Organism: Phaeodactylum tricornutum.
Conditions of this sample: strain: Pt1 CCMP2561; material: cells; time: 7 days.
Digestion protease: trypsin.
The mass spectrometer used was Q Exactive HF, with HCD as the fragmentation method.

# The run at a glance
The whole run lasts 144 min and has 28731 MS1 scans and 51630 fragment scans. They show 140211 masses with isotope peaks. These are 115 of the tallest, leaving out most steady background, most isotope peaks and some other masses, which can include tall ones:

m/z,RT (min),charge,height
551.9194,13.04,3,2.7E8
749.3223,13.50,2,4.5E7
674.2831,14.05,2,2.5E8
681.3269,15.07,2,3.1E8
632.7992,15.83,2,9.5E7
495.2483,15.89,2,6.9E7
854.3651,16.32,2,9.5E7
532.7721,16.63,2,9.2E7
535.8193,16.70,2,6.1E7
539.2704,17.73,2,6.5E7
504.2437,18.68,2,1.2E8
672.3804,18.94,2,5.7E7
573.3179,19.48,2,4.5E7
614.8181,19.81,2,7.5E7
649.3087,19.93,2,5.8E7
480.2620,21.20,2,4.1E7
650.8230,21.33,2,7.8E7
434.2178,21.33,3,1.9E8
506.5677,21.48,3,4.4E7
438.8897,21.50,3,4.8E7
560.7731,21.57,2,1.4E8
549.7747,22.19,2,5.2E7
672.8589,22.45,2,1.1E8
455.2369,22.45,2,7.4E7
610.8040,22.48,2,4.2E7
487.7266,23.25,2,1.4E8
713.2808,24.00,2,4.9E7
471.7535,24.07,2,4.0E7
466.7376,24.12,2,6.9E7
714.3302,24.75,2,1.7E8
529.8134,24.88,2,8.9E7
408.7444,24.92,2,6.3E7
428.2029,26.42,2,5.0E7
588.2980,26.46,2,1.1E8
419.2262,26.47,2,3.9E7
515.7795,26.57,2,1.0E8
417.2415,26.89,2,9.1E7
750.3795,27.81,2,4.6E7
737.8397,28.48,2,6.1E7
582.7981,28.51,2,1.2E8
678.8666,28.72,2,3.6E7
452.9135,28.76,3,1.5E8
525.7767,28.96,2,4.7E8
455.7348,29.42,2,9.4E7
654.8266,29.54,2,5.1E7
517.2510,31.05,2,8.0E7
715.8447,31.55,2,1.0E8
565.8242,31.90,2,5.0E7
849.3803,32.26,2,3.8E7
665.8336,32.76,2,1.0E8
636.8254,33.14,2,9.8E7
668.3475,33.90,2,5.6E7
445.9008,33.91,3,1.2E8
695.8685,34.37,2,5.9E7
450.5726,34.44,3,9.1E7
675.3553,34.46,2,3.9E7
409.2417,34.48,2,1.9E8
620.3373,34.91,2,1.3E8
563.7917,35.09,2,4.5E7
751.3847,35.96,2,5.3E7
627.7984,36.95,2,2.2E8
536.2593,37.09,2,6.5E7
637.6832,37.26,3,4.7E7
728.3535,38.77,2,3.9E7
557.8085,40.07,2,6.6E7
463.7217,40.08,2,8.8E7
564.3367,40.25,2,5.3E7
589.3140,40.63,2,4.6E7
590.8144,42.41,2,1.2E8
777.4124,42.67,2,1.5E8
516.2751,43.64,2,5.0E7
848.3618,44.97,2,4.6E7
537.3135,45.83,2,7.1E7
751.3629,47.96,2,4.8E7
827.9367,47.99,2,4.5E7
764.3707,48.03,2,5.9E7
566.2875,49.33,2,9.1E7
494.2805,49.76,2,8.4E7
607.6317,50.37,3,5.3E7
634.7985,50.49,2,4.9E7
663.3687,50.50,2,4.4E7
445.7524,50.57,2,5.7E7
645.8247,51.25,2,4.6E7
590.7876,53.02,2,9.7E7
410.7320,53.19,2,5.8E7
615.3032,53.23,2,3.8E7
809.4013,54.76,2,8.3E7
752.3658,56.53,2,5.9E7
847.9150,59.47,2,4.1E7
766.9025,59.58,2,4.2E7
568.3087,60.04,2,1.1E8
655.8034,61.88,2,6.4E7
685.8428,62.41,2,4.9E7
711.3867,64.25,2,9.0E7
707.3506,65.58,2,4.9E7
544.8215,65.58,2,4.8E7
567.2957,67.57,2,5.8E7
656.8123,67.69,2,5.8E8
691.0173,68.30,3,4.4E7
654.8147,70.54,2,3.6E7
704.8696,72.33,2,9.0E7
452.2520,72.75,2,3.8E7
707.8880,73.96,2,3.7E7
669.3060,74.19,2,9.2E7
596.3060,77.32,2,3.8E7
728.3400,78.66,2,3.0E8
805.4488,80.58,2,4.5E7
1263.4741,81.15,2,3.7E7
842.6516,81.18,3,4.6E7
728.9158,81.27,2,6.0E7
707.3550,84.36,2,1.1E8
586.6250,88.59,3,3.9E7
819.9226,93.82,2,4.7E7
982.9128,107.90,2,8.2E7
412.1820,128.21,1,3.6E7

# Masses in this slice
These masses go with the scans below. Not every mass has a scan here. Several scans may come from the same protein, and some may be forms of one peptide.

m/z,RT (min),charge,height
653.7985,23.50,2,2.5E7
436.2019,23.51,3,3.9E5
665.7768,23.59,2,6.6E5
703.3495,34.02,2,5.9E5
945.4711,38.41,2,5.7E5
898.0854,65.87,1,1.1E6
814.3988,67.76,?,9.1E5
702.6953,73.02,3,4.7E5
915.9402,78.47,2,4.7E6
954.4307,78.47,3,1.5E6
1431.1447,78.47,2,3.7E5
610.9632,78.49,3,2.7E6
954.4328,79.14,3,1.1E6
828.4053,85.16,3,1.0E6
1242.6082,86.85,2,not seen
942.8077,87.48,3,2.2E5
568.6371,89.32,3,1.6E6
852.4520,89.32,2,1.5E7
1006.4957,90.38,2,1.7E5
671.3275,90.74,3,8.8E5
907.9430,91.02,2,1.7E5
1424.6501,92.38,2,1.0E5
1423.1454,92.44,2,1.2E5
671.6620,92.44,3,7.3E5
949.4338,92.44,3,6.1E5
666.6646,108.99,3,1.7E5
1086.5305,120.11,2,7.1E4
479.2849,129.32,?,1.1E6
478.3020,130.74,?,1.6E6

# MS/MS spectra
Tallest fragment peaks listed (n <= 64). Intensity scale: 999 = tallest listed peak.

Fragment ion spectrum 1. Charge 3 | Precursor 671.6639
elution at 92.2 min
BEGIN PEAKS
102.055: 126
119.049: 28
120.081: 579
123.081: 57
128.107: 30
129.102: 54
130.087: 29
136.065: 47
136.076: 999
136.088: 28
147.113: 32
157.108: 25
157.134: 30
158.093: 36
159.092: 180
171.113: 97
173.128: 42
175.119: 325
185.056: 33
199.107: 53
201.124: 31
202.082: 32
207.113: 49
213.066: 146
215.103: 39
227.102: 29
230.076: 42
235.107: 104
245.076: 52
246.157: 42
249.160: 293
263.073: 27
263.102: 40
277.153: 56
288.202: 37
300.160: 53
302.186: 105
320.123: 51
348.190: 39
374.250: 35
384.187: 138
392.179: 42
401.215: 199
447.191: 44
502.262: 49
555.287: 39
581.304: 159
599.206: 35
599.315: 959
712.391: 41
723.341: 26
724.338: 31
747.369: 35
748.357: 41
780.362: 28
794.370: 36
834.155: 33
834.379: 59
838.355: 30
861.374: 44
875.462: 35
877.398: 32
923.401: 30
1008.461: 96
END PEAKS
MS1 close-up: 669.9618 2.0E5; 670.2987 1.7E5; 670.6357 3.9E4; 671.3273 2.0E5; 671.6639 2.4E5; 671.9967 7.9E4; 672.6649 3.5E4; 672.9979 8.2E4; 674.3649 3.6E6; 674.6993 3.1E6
Sequence: IYALM[Oxidation]DAVDEYIPTPER via the M+1 peak [almost certain, 99%]
Labelled peaks: 102.055: E immonium; 136.076: Y immonium; 157.108: y1-H2O; 158.093: y1-NH3; 171.113: internal AV; 175.119: y1; 199.107: internal PT; 207.113: internal YA-CO; 215.103: internal VD; 227.102: internal PE; 235.107: internal YA; 245.076: internal DE; 249.160: a2; 277.153: b2; 300.160: y5(2+); 348.190: b3; 384.187: y3-NH3; 401.215: y3; 447.191: internal ALM[Oxidation]D; 502.262: y4; 581.304: y5-H2O; 599.315: y5; 712.391: y6; 723.341: b6; 724.338: b6 13C; 794.370: b7; 875.462: y7; 1008.461: b9

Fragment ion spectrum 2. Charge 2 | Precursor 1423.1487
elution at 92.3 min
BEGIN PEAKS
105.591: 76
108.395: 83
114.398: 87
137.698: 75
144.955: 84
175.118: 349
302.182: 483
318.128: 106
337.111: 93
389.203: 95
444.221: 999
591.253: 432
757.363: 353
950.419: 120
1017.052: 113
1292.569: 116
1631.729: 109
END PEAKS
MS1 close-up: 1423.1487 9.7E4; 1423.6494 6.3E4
Sequence: TTDVTGSITQFTADDGSVVEMVM[Oxidation]PGDR [about even, 55%]
Labelled peaks: 175.118: y1; 318.128: b3; 444.221: y4; 591.253: y5; 757.363: b8-H2O

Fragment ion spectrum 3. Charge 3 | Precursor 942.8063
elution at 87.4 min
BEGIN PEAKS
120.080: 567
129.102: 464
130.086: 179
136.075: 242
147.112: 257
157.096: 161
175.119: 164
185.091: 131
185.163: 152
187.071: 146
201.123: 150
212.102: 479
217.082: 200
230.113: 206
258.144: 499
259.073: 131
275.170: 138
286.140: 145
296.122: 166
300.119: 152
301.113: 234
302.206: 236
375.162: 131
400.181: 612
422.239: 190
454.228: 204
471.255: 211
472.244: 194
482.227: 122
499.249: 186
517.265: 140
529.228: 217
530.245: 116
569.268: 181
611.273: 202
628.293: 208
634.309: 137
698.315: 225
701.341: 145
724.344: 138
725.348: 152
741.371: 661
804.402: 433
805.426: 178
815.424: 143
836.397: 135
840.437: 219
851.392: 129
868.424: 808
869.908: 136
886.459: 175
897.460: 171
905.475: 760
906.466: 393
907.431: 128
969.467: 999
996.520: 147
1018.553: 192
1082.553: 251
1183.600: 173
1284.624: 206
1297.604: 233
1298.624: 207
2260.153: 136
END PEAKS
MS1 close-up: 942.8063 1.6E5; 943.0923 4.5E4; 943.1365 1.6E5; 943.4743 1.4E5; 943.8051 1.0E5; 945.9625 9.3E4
Sequence: VGENVEIVGVTDTQTTTITGIEM[Oxidation]FQK [almost certain, 99%]
Labelled peaks: 120.080: F immonium; 129.102: a2; 130.086: y1-NH3; 147.112: y1; 157.096: b2; 187.071: internal GE; 201.123: internal VT; 212.102: internal TQ-H2O; 217.082: internal TD; 230.113: internal TQ; 258.144: a3; 275.170: y2; 286.140: b3; 301.113: internal GEN; 400.181: b4; 422.239: y3; 471.255: a5; 482.227: b5-NH3; 499.249: b5; 569.268: y4; 611.273: b6-NH3; 628.293: b6; 634.309: y11-NH3(2+); 698.315: y5; 724.344: b7-NH3; 741.371: b7; 840.437: b8; 851.392: y7-NH3; 868.424: y7; 897.460: b9; 905.475: y8-CH4SO; 907.431: y16-NH3(2+); 969.467: y8; 996.520: b10; 1018.553: y9-CH4SO; 1082.553: y9; 1183.600: y10

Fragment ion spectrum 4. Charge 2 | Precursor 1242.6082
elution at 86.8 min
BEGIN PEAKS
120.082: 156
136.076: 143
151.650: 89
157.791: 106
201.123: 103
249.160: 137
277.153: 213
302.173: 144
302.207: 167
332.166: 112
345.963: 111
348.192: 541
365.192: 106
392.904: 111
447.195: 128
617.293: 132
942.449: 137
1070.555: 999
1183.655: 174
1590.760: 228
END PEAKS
Sequence: IYALM[Oxidation]DAVDEYIPTPERDVEK via the M+1 peak [highly likely, 90%]
Labelled peaks: 136.076: Y immonium; 249.160: a2; 277.153: b2; 332.166: internal ALM[Oxidation]; 348.192: b3; 447.195: internal ALM[Oxidation]D; 1070.555: y9; 1183.655: y10; 1590.760: y13

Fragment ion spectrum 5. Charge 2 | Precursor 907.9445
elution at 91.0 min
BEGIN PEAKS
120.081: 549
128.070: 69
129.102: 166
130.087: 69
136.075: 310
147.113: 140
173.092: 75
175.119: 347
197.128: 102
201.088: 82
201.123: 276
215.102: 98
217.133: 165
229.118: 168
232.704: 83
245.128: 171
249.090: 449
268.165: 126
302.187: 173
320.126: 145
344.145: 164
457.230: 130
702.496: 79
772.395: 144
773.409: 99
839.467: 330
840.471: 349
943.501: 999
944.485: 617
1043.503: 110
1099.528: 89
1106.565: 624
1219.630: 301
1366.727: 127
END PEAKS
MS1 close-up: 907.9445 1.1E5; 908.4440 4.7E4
Sequence: M[Oxidation]TAEFIYPVAIEAGMR [highly likely, 90%]
Labelled peaks: 120.081: F immonium; 136.075: Y immonium; 173.092: internal TA; 175.119: y1; 197.128: internal PV; 201.088: internal AE; 249.090: b2; 268.165: internal PVA; 320.126: b3; 943.501: y9; 1106.565: y10; 1366.727: y12

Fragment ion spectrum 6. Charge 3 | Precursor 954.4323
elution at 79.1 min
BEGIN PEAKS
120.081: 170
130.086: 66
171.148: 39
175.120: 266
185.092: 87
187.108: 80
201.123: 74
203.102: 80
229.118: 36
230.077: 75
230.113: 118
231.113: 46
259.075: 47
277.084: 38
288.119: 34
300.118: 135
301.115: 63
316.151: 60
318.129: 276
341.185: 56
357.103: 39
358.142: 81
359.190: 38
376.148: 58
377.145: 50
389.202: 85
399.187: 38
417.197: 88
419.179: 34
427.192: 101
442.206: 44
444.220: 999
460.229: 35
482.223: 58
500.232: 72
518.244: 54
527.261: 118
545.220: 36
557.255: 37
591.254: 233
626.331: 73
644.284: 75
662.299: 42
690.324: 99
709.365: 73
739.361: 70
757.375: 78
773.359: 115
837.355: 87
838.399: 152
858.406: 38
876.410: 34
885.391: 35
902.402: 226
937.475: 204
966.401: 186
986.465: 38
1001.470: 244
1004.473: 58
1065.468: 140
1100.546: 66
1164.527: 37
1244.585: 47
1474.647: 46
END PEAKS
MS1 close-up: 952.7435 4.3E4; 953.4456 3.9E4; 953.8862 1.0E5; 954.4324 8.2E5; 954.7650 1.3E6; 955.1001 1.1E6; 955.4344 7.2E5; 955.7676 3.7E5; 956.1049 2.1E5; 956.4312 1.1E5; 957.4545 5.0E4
Sequence: TTDVTGSITQFTADDGSVVEM[Oxidation]VM[Oxidation]PGDR [almost certain, 99%]
Labelled peaks: 120.081: F immonium; 175.120: y1; 185.092: b2-H2O; 187.108: internal SV; 201.123: internal VT; 203.102: b2; 229.118: internal VE; 230.113: internal TQ; 259.075: internal EM[Oxidation]-H2O; 277.084: internal EM[Oxidation]; 288.119: internal TAD; 300.118: b3-H2O; 316.151: internal TDV; 318.129: b3; 359.190: internal TGSI; 389.202: a4; 399.187: b4-H2O; 417.197: b4; 419.179: y7(2+); 427.192: y4-NH3; 444.220: y4; 500.232: b5-H2O; 518.244: b5; 557.255: b6-H2O; 591.254: y5; 644.284: b7-H2O; 662.299: b7; 690.324: y6; 757.375: b8-H2O; 773.359: y7-CH4SO; 837.355: y7; 902.402: y8-CH4SO; 966.401: y8; 1001.470: y9-CH4SO; 1065.468: y9; 1164.527: y10; 1244.585: y12-CH4SO; 1474.647: y14-CH4SO

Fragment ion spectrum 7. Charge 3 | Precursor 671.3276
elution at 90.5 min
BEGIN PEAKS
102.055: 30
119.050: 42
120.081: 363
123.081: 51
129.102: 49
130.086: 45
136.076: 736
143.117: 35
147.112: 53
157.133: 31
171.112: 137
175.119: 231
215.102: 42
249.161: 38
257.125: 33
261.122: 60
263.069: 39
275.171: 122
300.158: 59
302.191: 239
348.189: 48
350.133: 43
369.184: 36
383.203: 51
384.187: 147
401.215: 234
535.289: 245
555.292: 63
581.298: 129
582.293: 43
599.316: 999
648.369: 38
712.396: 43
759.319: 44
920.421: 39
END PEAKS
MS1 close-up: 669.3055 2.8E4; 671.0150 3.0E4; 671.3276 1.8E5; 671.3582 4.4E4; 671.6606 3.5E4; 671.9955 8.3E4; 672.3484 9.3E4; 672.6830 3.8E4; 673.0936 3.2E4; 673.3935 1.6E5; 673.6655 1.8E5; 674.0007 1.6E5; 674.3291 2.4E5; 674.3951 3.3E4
Sequence: IYALM[Oxidation]DAVDEYIPTPER [highly likely, 90%]
Labelled peaks: 102.055: E immonium; 136.076: Y immonium; 143.117: internal AV-CO; 171.112: internal AV; 175.119: y1; 215.102: internal VD; 249.161: a2; 263.069: internal M[Oxidation]D; 300.158: y5(2+); 348.189: b3; 383.203: y3-H2O; 384.187: y3-NH3; 401.215: y3; 581.298: y5-H2O; 582.293: y5-NH3; 599.316: y5; 712.396: y6

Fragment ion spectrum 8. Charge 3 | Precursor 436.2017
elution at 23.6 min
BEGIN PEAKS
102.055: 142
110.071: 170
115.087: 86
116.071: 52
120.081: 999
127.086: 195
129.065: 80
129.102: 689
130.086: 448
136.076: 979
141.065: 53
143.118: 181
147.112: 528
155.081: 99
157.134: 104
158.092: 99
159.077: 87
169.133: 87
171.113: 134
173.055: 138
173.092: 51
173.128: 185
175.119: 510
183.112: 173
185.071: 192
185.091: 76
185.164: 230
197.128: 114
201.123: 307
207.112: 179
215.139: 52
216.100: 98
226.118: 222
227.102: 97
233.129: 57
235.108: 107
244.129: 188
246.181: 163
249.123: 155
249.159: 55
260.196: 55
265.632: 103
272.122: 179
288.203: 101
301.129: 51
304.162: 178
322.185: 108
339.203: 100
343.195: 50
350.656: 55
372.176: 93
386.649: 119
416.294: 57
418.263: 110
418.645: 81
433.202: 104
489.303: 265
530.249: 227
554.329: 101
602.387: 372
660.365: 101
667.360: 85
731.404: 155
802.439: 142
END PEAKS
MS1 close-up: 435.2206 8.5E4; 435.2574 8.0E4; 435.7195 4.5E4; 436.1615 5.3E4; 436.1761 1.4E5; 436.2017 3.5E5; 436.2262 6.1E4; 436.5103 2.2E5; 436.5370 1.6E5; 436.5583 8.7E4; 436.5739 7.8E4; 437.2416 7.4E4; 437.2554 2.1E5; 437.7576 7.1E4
Sequence: AYADIDGAPEER [highly likely, 90%]
Labelled peaks: 102.055: E immonium; 136.076: Y immonium; 158.092: y1-NH3; 175.119: y1; 207.112: a2; 226.118: internal GAP; 235.108: b2; 265.632: y4(2+); 304.162: y2; 433.202: y3

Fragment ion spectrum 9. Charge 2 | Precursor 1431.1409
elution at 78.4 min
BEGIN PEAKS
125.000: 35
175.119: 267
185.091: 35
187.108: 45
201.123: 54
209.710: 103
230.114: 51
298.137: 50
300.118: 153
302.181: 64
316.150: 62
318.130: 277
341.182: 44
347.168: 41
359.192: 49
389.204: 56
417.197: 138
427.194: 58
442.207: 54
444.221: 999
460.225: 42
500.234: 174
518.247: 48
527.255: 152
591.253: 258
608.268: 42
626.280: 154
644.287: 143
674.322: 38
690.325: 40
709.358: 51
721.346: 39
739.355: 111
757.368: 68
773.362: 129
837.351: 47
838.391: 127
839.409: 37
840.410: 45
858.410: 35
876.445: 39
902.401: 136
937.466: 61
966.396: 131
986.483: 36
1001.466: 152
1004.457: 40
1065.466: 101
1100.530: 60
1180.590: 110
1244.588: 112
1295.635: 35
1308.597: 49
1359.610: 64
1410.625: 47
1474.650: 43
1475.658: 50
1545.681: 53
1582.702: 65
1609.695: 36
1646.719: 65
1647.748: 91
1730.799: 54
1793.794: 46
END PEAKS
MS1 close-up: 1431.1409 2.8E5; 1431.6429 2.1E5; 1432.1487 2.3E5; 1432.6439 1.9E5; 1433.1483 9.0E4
The same neutral mass as scan 6, at another charge. The peaks in common include that scan's b5, y1, y4, y5, y6, y7, y8 and y9.
Sequence: TTDVTGSITQFTADDGSVVEM[Oxidation]VM[Oxidation]PGDR [almost certain, 99%]
Labelled peaks: 175.119: y1; 185.091: b2-H2O; 187.108: internal SV; 201.123: internal VT; 230.114: internal TQ; 298.137: internal TDV-H2O; 300.118: b3-H2O; 316.150: internal TDV; 318.130: b3; 347.168: y3; 359.192: internal TGSI; 389.204: a4; 417.197: b4; 427.194: y4-NH3; 444.221: y4; 500.234: b5-H2O; 518.247: b5; 527.255: y5-CH4SO; 591.253: y5; 644.287: b7-H2O; 690.325: y6; 757.368: b8-H2O; 773.362: y7-CH4SO; 837.351: y7; 858.410: b9-H2O; 876.445: b9; 902.401: y8-CH4SO; 966.396: y8; 986.483: b10-H2O; 1065.466: y9; 1244.588: y12-CH4SO; 1308.597: y12; 1474.650: y14-CH4SO; 1475.658: y14-CH4SO 13C; 1545.681: y15-CH4SO; 1609.695: y15; 1793.794: y17-CH4SO

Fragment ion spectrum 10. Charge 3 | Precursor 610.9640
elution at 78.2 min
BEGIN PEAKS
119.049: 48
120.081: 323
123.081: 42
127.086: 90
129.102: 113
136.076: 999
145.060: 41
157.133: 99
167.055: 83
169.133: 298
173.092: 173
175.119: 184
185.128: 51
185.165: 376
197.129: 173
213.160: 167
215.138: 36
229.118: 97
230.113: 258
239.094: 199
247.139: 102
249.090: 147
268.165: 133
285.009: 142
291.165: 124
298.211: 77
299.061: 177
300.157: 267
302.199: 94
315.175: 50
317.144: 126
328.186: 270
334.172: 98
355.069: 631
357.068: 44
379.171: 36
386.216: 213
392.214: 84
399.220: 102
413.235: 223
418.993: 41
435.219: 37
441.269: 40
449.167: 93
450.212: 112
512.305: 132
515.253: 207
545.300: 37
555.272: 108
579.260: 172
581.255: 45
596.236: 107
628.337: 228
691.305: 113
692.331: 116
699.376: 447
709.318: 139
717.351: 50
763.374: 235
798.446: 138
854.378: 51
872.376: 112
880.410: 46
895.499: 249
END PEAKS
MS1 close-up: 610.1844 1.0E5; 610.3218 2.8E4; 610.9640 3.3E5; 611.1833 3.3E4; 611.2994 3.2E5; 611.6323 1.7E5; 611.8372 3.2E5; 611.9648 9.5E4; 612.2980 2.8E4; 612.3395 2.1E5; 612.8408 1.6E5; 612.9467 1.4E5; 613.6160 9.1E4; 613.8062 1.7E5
Sequence: M[Oxidation]TAEFIYPVAIEAGM[Oxidation]R [almost certain, 99%]
Labelled peaks: 120.081: F immonium; 136.076: Y immonium; 175.119: y1; 249.090: b2; 268.165: internal PVA; 315.175: y3-CH4SO; 379.171: y3; 386.216: y4-CH4SO; 413.235: internal VAIE; 449.167: b4; 450.212: y4; 515.253: y5-CH4SO; 579.260: y5; 596.236: b5; 628.337: y6-CH4SO; 691.305: b6-H2O; 692.331: y6; 699.376: y7-CH4SO; 709.318: b6; 763.374: y7; 798.446: y8-CH4SO; 854.378: b7-H2O; 872.376: b7; 895.499: y9-CH4SO

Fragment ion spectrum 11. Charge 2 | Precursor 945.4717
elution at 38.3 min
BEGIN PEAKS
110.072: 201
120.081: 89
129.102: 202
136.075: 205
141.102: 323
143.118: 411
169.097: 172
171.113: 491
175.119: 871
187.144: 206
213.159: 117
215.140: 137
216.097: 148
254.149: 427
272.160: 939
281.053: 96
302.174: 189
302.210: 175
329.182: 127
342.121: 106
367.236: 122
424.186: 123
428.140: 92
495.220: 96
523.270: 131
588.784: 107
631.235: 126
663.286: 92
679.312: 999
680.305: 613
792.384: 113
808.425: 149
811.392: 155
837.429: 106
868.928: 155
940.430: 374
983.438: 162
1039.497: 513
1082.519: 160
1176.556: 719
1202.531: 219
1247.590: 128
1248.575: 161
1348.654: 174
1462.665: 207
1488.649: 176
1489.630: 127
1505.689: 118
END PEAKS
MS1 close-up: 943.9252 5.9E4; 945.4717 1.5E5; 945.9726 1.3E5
Sequence: no peptide assigned

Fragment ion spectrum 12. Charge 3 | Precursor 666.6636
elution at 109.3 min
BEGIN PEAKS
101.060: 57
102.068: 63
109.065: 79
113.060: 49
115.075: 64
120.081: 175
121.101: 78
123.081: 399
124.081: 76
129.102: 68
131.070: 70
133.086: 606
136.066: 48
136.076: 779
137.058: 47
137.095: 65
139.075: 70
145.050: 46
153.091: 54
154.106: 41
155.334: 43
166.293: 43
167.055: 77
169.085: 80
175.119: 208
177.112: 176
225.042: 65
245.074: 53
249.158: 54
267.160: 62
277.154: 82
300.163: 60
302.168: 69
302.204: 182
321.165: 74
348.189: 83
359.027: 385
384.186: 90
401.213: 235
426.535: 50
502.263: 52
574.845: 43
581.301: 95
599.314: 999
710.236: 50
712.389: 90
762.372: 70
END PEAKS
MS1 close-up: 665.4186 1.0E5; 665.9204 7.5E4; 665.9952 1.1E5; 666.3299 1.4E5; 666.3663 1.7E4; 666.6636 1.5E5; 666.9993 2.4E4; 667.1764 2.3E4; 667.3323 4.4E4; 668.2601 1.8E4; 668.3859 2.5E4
Sequence: IYALMDAVDEYIPTPER via the M+2 peak [highly likely, 90%]
Labelled peaks: 136.076: Y immonium; 175.119: y1; 245.074: internal DE; 249.158: a2; 277.154: b2; 300.163: y5(2+); 348.189: b3; 384.186: y3-NH3; 401.213: y3; 502.263: y4; 581.301: y5-H2O; 599.314: y5; 712.389: y6

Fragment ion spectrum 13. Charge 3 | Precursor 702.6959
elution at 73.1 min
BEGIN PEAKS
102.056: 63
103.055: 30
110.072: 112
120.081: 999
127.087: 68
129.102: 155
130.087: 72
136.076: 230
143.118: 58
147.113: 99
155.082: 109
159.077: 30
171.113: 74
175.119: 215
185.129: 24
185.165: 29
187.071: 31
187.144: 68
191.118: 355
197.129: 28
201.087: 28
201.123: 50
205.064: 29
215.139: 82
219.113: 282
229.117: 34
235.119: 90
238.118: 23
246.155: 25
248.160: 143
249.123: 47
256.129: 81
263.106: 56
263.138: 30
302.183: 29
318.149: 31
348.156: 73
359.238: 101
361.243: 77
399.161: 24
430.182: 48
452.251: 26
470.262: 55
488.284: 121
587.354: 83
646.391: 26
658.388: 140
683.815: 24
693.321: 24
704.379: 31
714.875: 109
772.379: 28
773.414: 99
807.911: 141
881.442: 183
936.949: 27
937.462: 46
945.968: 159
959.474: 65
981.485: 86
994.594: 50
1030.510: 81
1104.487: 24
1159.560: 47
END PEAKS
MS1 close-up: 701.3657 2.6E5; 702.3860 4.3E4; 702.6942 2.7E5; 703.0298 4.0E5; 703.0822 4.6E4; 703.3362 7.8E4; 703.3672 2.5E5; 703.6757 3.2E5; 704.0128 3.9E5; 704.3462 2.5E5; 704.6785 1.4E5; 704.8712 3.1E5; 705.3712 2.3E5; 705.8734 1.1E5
Sequence: PGTITPHTSFESEVYVLTK [highly likely, 90%]
Labelled peaks: 102.056: E immonium; 110.072: H immonium; 120.081: F immonium; 127.087: a2; 129.102: y1-H2O; 130.087: y1-NH3; 136.076: Y immonium; 147.113: y1; 155.082: b2; 238.118: b3-H2O; 248.160: y2; 256.129: b3; 361.243: y3; 452.251: b5-H2O; 470.262: b5; 683.815: b13-H2O(2+); 704.379: b7

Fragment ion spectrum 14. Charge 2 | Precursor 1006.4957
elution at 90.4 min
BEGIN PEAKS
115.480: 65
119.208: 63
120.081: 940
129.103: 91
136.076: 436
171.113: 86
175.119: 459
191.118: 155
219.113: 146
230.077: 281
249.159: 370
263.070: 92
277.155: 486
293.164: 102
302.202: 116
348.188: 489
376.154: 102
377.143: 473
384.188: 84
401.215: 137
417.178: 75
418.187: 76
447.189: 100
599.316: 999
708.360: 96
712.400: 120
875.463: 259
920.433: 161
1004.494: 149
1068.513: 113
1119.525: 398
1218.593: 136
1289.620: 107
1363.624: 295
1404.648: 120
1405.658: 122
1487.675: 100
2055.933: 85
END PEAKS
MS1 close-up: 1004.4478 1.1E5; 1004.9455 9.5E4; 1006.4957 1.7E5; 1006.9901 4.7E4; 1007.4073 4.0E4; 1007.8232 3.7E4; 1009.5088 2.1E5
The same neutral mass as scan 7, at another charge and at about the same time. The peaks in common include that scan's b3, y1, y3, y5 and y6.
Sequence: IYALM[Oxidation]DAVDEYIPTPER [highly likely, 90%]
Labelled peaks: 136.076: Y immonium; 171.113: internal AV; 175.119: y1; 249.159: a2; 263.070: internal M[Oxidation]D; 277.155: b2; 348.188: b3; 376.154: internal LM[Oxidation]D; 384.188: y3-NH3; 401.215: y3; 447.189: internal ALM[Oxidation]D; 599.316: y5; 712.400: y6; 875.463: y7; 1004.494: y8; 1119.525: y9; 1218.593: y10; 1289.620: y11; 1404.648: y12; 1405.658: y12 13C

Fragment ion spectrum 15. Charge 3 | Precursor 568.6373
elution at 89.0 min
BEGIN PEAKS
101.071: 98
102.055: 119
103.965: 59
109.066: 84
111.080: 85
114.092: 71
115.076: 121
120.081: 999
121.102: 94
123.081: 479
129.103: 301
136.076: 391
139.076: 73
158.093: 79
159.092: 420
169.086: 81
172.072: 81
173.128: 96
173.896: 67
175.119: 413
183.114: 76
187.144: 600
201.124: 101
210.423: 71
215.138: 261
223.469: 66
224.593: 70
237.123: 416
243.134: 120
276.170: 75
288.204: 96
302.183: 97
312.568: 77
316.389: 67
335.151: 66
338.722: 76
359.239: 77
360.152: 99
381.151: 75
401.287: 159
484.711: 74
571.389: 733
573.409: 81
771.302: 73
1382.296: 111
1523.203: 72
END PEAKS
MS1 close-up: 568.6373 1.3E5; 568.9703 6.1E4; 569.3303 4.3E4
Sequence: TLEEGFAGDNVGILLR [highly likely, 90%]
Labelled peaks: 102.055: E immonium; 120.081: F immonium; 158.093: y1-NH3; 175.119: y1; 187.144: a2; 215.138: b2; 243.134: internal LE; 288.204: y2; 401.287: y3; 571.389: y5

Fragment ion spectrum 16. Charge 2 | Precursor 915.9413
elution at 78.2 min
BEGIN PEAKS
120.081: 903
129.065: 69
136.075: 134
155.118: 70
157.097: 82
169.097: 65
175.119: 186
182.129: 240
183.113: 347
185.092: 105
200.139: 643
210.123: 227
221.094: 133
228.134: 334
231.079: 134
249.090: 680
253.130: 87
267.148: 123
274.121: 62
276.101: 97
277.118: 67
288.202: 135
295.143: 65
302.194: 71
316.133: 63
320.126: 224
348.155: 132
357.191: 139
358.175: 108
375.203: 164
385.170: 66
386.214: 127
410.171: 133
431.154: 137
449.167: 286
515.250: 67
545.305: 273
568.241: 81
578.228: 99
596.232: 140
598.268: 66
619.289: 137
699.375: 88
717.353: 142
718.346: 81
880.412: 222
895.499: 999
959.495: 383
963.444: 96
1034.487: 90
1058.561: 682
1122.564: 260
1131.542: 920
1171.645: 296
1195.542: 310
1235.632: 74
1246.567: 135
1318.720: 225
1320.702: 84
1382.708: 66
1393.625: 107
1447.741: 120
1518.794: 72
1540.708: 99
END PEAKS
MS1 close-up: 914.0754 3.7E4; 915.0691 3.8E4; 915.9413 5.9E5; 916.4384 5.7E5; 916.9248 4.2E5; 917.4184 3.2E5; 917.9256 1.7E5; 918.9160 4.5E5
The same neutral mass as scan 10, at another charge and at about the same time. The peaks in common include that scan's b2, b4, b5 and y1.
Sequence: M[Oxidation]TAEFIYPVAIEAGM[Oxidation]R [highly likely, 90%]
Labelled peaks: 120.081: F immonium; 136.075: Y immonium; 175.119: y1; 185.092: b2-CH4SO; 221.094: a2; 231.079: b2-H2O; 249.090: b2; 276.101: internal AGM[Oxidation]; 320.126: b3; 348.155: internal AEF; 385.170: b4-CH4SO; 386.214: y4-CH4SO; 431.154: b4-H2O; 449.167: b4; 568.241: a5; 578.228: b5-H2O; 596.232: b5; 699.375: y7-CH4SO; 895.499: y9-CH4SO; 959.495: y9; 1058.561: y10-CH4SO; 1122.564: y10; 1171.645: y11-CH4SO; 1235.632: y11; 1382.708: y12; 1518.794: y14-CH4SO

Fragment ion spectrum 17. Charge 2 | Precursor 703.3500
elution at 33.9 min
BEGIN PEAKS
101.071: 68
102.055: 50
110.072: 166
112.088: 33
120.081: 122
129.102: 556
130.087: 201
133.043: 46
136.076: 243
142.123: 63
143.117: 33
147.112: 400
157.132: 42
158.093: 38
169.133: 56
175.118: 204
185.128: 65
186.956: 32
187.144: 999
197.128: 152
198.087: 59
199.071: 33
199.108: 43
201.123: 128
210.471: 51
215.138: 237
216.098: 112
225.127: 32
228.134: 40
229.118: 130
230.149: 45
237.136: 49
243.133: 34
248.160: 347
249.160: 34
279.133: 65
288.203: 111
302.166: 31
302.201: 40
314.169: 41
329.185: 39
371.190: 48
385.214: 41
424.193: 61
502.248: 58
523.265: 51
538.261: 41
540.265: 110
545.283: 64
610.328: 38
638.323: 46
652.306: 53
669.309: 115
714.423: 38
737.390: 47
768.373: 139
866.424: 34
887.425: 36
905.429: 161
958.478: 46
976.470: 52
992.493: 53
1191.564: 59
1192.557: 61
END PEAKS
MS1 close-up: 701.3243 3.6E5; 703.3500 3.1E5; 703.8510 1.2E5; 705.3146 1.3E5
Sequence: TINTAHVEYETK [almost certain, 99%]
Labelled peaks: 102.055: E immonium; 110.072: H immonium; 129.102: y1-H2O; 130.087: y1-NH3; 136.076: Y immonium; 147.112: y1; 187.144: a2; 197.128: b2-H2O; 198.087: internal NT-H2O; 201.123: internal VE-CO; 215.138: b2; 216.098: internal NT; 228.134: internal IN; 229.118: internal VE; 230.149: y2-H2O; 237.136: internal HV; 248.160: y2; 329.185: b3; 424.193: internal NTAH; 540.265: y4; 610.328: a6; 638.323: b6; 669.309: y5; 737.390: b7; 768.373: y6; 866.424: b8; 887.425: y7-H2O; 905.429: y7; 958.478: y8-H2O; 976.470: y8; 1191.564: y10; 1192.557: y10 13C

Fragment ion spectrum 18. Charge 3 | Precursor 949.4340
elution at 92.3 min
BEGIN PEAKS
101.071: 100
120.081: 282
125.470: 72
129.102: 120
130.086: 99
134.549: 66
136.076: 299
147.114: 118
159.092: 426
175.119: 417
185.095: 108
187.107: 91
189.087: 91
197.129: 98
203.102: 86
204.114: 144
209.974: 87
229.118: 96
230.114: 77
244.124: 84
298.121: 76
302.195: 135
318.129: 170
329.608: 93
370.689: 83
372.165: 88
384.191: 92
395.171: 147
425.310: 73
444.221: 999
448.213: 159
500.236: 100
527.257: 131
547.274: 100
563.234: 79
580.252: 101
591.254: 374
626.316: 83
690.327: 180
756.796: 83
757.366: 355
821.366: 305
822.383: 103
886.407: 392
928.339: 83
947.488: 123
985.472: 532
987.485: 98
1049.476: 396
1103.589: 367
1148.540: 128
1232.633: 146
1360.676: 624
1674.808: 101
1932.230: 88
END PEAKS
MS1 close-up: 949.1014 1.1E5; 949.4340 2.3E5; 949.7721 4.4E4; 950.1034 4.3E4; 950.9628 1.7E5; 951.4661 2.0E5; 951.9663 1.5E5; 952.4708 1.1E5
Sequence: TTDVTGSITQFTADDGSVVEMVM[Oxidation]PGDR via the M+1 peak [highly likely, 90%]
Labelled peaks: 101.071: Q immonium; 120.081: F immonium; 175.119: y1; 185.095: b2-H2O; 203.102: b2; 318.129: b3; 444.221: y4; 500.236: b5-H2O; 527.257: y5-CH4SO; 591.254: y5; 690.327: y6; 757.366: b8-H2O; 821.366: y7; 886.407: y8-CH4SO; 985.472: y9-CH4SO; 1049.476: y9; 1148.540: y10

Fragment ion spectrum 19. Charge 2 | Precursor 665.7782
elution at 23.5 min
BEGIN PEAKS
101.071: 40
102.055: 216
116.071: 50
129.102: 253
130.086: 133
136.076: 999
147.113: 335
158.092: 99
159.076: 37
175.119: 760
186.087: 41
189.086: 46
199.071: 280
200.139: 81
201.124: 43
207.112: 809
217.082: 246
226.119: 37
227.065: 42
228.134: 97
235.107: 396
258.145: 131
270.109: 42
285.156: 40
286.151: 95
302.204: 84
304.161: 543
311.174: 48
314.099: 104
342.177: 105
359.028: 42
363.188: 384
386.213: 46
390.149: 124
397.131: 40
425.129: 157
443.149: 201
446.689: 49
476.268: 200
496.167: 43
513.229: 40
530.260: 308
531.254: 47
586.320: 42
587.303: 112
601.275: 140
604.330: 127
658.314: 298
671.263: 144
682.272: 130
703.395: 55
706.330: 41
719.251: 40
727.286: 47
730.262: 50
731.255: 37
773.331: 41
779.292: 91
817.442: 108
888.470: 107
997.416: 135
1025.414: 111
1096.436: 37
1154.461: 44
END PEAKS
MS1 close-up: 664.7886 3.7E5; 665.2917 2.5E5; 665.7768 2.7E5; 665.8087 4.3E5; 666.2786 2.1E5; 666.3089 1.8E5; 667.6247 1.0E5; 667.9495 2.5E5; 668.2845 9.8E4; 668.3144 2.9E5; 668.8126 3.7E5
Relative to scan 8, the neutral mass is about 23.96 Da heavier. Recurring here: scan 8's b2, y1 and y2.
Sequence: AYADIDGAPEER with an aluminium ion in place of three protons (+23.958 Da) (unlocalised) [highly likely, 90%]
Labelled peaks: 102.055: E immonium; 136.076: Y immonium; 158.092: y1-NH3; 175.119: y1; 207.112: a2; 226.119: internal GAP; 235.107: b2; 286.151: y2-H2O; 304.161: y2; 513.229: y4-NH3; 530.260: y4; 658.314: y6; 730.262: b7; 773.331: y7; 1025.414: y9; 1096.436: y10

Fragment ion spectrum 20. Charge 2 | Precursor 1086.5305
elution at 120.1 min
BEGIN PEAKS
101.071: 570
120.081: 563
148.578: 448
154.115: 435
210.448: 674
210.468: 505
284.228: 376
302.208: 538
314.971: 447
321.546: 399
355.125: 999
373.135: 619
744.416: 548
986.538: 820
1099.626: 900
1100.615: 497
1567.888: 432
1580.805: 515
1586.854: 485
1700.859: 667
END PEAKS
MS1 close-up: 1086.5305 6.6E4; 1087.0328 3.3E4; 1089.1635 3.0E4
Sequence: EDQVDDEELLELVELEVR [highly likely, 90%]
Labelled peaks: 101.071: Q immonium; 355.125: b3-H2O; 373.135: b3; 744.416: y6; 986.538: y8; 1099.626: y9; 1700.859: y14

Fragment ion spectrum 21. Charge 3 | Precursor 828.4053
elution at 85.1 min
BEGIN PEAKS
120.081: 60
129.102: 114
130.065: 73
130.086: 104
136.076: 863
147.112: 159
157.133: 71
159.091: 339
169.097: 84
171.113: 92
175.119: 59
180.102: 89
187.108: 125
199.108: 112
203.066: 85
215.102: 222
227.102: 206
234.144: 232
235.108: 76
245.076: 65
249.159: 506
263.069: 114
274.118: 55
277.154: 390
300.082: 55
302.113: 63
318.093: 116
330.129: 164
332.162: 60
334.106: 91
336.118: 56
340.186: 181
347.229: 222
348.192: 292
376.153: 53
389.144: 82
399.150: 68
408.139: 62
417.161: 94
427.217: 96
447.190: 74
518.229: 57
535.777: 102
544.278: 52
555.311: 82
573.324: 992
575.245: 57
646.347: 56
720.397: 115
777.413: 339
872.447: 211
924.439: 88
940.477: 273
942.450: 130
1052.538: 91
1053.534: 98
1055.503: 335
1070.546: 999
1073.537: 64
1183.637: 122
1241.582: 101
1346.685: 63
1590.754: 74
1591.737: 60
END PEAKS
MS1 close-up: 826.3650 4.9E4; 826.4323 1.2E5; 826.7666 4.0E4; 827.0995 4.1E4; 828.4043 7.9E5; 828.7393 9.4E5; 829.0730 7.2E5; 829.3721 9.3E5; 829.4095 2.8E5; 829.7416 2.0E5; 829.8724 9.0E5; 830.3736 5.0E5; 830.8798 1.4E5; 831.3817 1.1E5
Against scan 14, this peptide measures about 471.22 Da heavier. The peaks in common include that scan's b2 and b3. Moved by the same mass: scan 14's y1 to 646.347 (y5 here), y3 to 872.447 (y7 here), y5 to 1070.546 (y9 here), y6 to 1183.637 (y10 here), y7 to 1346.685 (y11 here).
Sequence: IYALM[Oxidation]DAVDEYIPTPERDVEK [highly likely, 90%]
Labelled peaks: 129.102: y1-H2O; 130.086: y1-NH3; 136.076: Y immonium; 147.112: y1; 249.159: a2; 277.154: b2; 332.162: internal ALM[Oxidation]; 334.106: internal M[Oxidation]DA; 348.192: b3; 376.153: internal LM[Oxidation]D; 408.139: internal DEY; 447.190: internal ALM[Oxidation]D; 535.777: y9(2+); 646.347: y5; 872.447: y7; 1052.538: y9-H2O; 1053.534: y9-H2O 13C; 1070.546: y9; 1183.637: y10; 1346.685: y11; 1590.754: y13
Likely interfering peptide: VDDSWDYGFPELSK/2 at m/z 829.37, with 215.102: b2; 234.144: y2; 330.129: b3; 347.229: y3; 417.161: b4; 573.324: y5; 777.413: y7; 940.477: y8; 1055.503: y9; 1241.582: y10

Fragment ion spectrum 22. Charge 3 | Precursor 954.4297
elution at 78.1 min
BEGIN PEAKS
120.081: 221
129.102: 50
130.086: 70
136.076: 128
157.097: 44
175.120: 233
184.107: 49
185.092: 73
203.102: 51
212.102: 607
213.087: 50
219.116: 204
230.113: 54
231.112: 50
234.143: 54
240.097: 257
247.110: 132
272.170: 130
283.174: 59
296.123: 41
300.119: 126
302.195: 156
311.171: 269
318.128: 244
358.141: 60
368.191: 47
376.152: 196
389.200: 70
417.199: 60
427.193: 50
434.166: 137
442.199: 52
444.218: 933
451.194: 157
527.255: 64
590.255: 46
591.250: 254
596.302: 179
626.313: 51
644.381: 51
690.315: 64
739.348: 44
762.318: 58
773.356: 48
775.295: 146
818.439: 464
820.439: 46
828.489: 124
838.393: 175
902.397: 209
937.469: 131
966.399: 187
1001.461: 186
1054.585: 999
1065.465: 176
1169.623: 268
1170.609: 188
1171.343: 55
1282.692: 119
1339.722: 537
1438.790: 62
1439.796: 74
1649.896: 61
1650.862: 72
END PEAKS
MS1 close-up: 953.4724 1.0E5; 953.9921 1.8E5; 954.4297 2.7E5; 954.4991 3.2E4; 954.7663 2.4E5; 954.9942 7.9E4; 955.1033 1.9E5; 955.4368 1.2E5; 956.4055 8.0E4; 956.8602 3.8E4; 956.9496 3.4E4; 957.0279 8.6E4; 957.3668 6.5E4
Same neutral mass as scan 9, at another charge and at about the same time. Recurring here: that scan's b3, b4, y1, y4, y5, y6, y8 and y9.
Sequence: TTDVTGSITQFTADDGSVVEM[Oxidation]VM[Oxidation]PGDR [highly likely, 90%]
Labelled peaks: 120.081: F immonium; 175.120: y1; 185.092: b2-H2O; 203.102: b2; 300.119: b3-H2O; 318.128: b3; 358.141: internal VEM[Oxidation]-H2O; 376.152: internal VEM[Oxidation]; 389.200: a4; 417.199: b4; 427.193: y4-NH3; 444.218: y4; 527.255: y5-CH4SO; 591.250: y5; 690.315: y6; 773.356: y7-CH4SO; 902.397: y8-CH4SO; 966.399: y8; 1001.461: y9-CH4SO; 1065.465: y9

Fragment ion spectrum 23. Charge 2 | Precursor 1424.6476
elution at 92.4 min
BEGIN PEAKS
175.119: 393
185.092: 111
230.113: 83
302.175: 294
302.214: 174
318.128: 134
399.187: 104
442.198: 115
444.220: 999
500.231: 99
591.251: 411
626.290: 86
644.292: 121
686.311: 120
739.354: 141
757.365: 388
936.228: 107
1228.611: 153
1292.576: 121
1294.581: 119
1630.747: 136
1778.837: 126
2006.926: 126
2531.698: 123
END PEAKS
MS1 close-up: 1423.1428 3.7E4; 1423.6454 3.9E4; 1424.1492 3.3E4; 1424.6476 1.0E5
Sequence: TTDVTGSITQFTADDGSVVEMVM[Oxidation]PGDR via the M+3 peak [about even, 55%]
Labelled peaks: 175.119: y1; 185.092: b2-H2O; 230.113: internal TQ; 318.128: b3; 399.187: b4-H2O; 444.220: y4; 500.231: b5-H2O; 591.251: y5; 644.292: b7-H2O; 757.365: b8-H2O; 1292.576: y12; 1778.837: b18-H2O; 2006.926: b20-H2O

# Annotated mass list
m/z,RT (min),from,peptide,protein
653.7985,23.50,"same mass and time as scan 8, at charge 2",AYADIDGAPEER,tufA
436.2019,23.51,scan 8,AYADIDGAPEER,tufA
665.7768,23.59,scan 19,AYADIDGAPEER with an aluminium ion in place of three protons (+23.958 Da); the site is not settled,tufA
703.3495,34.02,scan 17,TINTAHVEYETK,tufA
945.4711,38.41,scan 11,unlabelled,-
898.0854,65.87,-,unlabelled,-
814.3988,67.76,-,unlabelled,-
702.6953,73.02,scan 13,PGTITPHTSFESEVYVLTK,tufA
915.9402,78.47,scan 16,M[Oxidation]TAEFIYPVAIEAGM[Oxidation]R,tufA
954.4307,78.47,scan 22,TTDVTGSITQFTADDGSVVEM[Oxidation]VM[Oxidation]PGDR,tufA
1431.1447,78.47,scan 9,TTDVTGSITQFTADDGSVVEM[Oxidation]VM[Oxidation]PGDR,tufA
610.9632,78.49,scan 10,M[Oxidation]TAEFIYPVAIEAGM[Oxidation]R,tufA
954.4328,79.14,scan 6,TTDVTGSITQFTADDGSVVEM[Oxidation]VM[Oxidation]PGDR,tufA
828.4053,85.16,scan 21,IYALM[Oxidation]DAVDEYIPTPERDVEK,tufA
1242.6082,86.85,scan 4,IYALM[Oxidation]DAVDEYIPTPERDVEK via the M+1 peak,tufA
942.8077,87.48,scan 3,VGENVEIVGVTDTQTTTITGIEM[Oxidation]FQK,tufA
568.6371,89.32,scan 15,TLEEGFAGDNVGILLR,tufA
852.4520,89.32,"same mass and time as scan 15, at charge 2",TLEEGFAGDNVGILLR,tufA
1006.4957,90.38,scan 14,IYALM[Oxidation]DAVDEYIPTPER,tufA
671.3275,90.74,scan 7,IYALM[Oxidation]DAVDEYIPTPER,tufA
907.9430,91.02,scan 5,M[Oxidation]TAEFIYPVAIEAGMR,tufA
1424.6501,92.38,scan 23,TTDVTGSITQFTADDGSVVEMVM[Oxidation]PGDR via the M+3 peak (uncertain),"tufA, if the peptide is right"
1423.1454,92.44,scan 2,TTDVTGSITQFTADDGSVVEMVM[Oxidation]PGDR (uncertain),"tufA, if the peptide is right"
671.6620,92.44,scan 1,IYALM[Oxidation]DAVDEYIPTPER via the M+1 peak,tufA
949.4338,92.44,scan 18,TTDVTGSITQFTADDGSVVEMVM[Oxidation]PGDR via the M+1 peak,tufA
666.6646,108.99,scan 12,IYALMDAVDEYIPTPER via the M+2 peak,tufA
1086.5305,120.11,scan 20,EDQVDDEELLELVELEVR,tufA
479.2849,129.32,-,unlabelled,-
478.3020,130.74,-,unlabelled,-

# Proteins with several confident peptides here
- Scans 1, 3, 4, 5, 6, 7, 8, 9, 10, 12, 13, 14, 15, 16, 17, 18, 19, 20, 21 and 22: 10 peptides of Elongation factor Tu, chloroplastic (tufA, A0T0K6). These scans cover residues 46-57, 62-73, 138-155, 199-219, 249-290, 306-324, 345-371 and 374-389 of its 409 residues. Scans 2 and 23 may belong here too.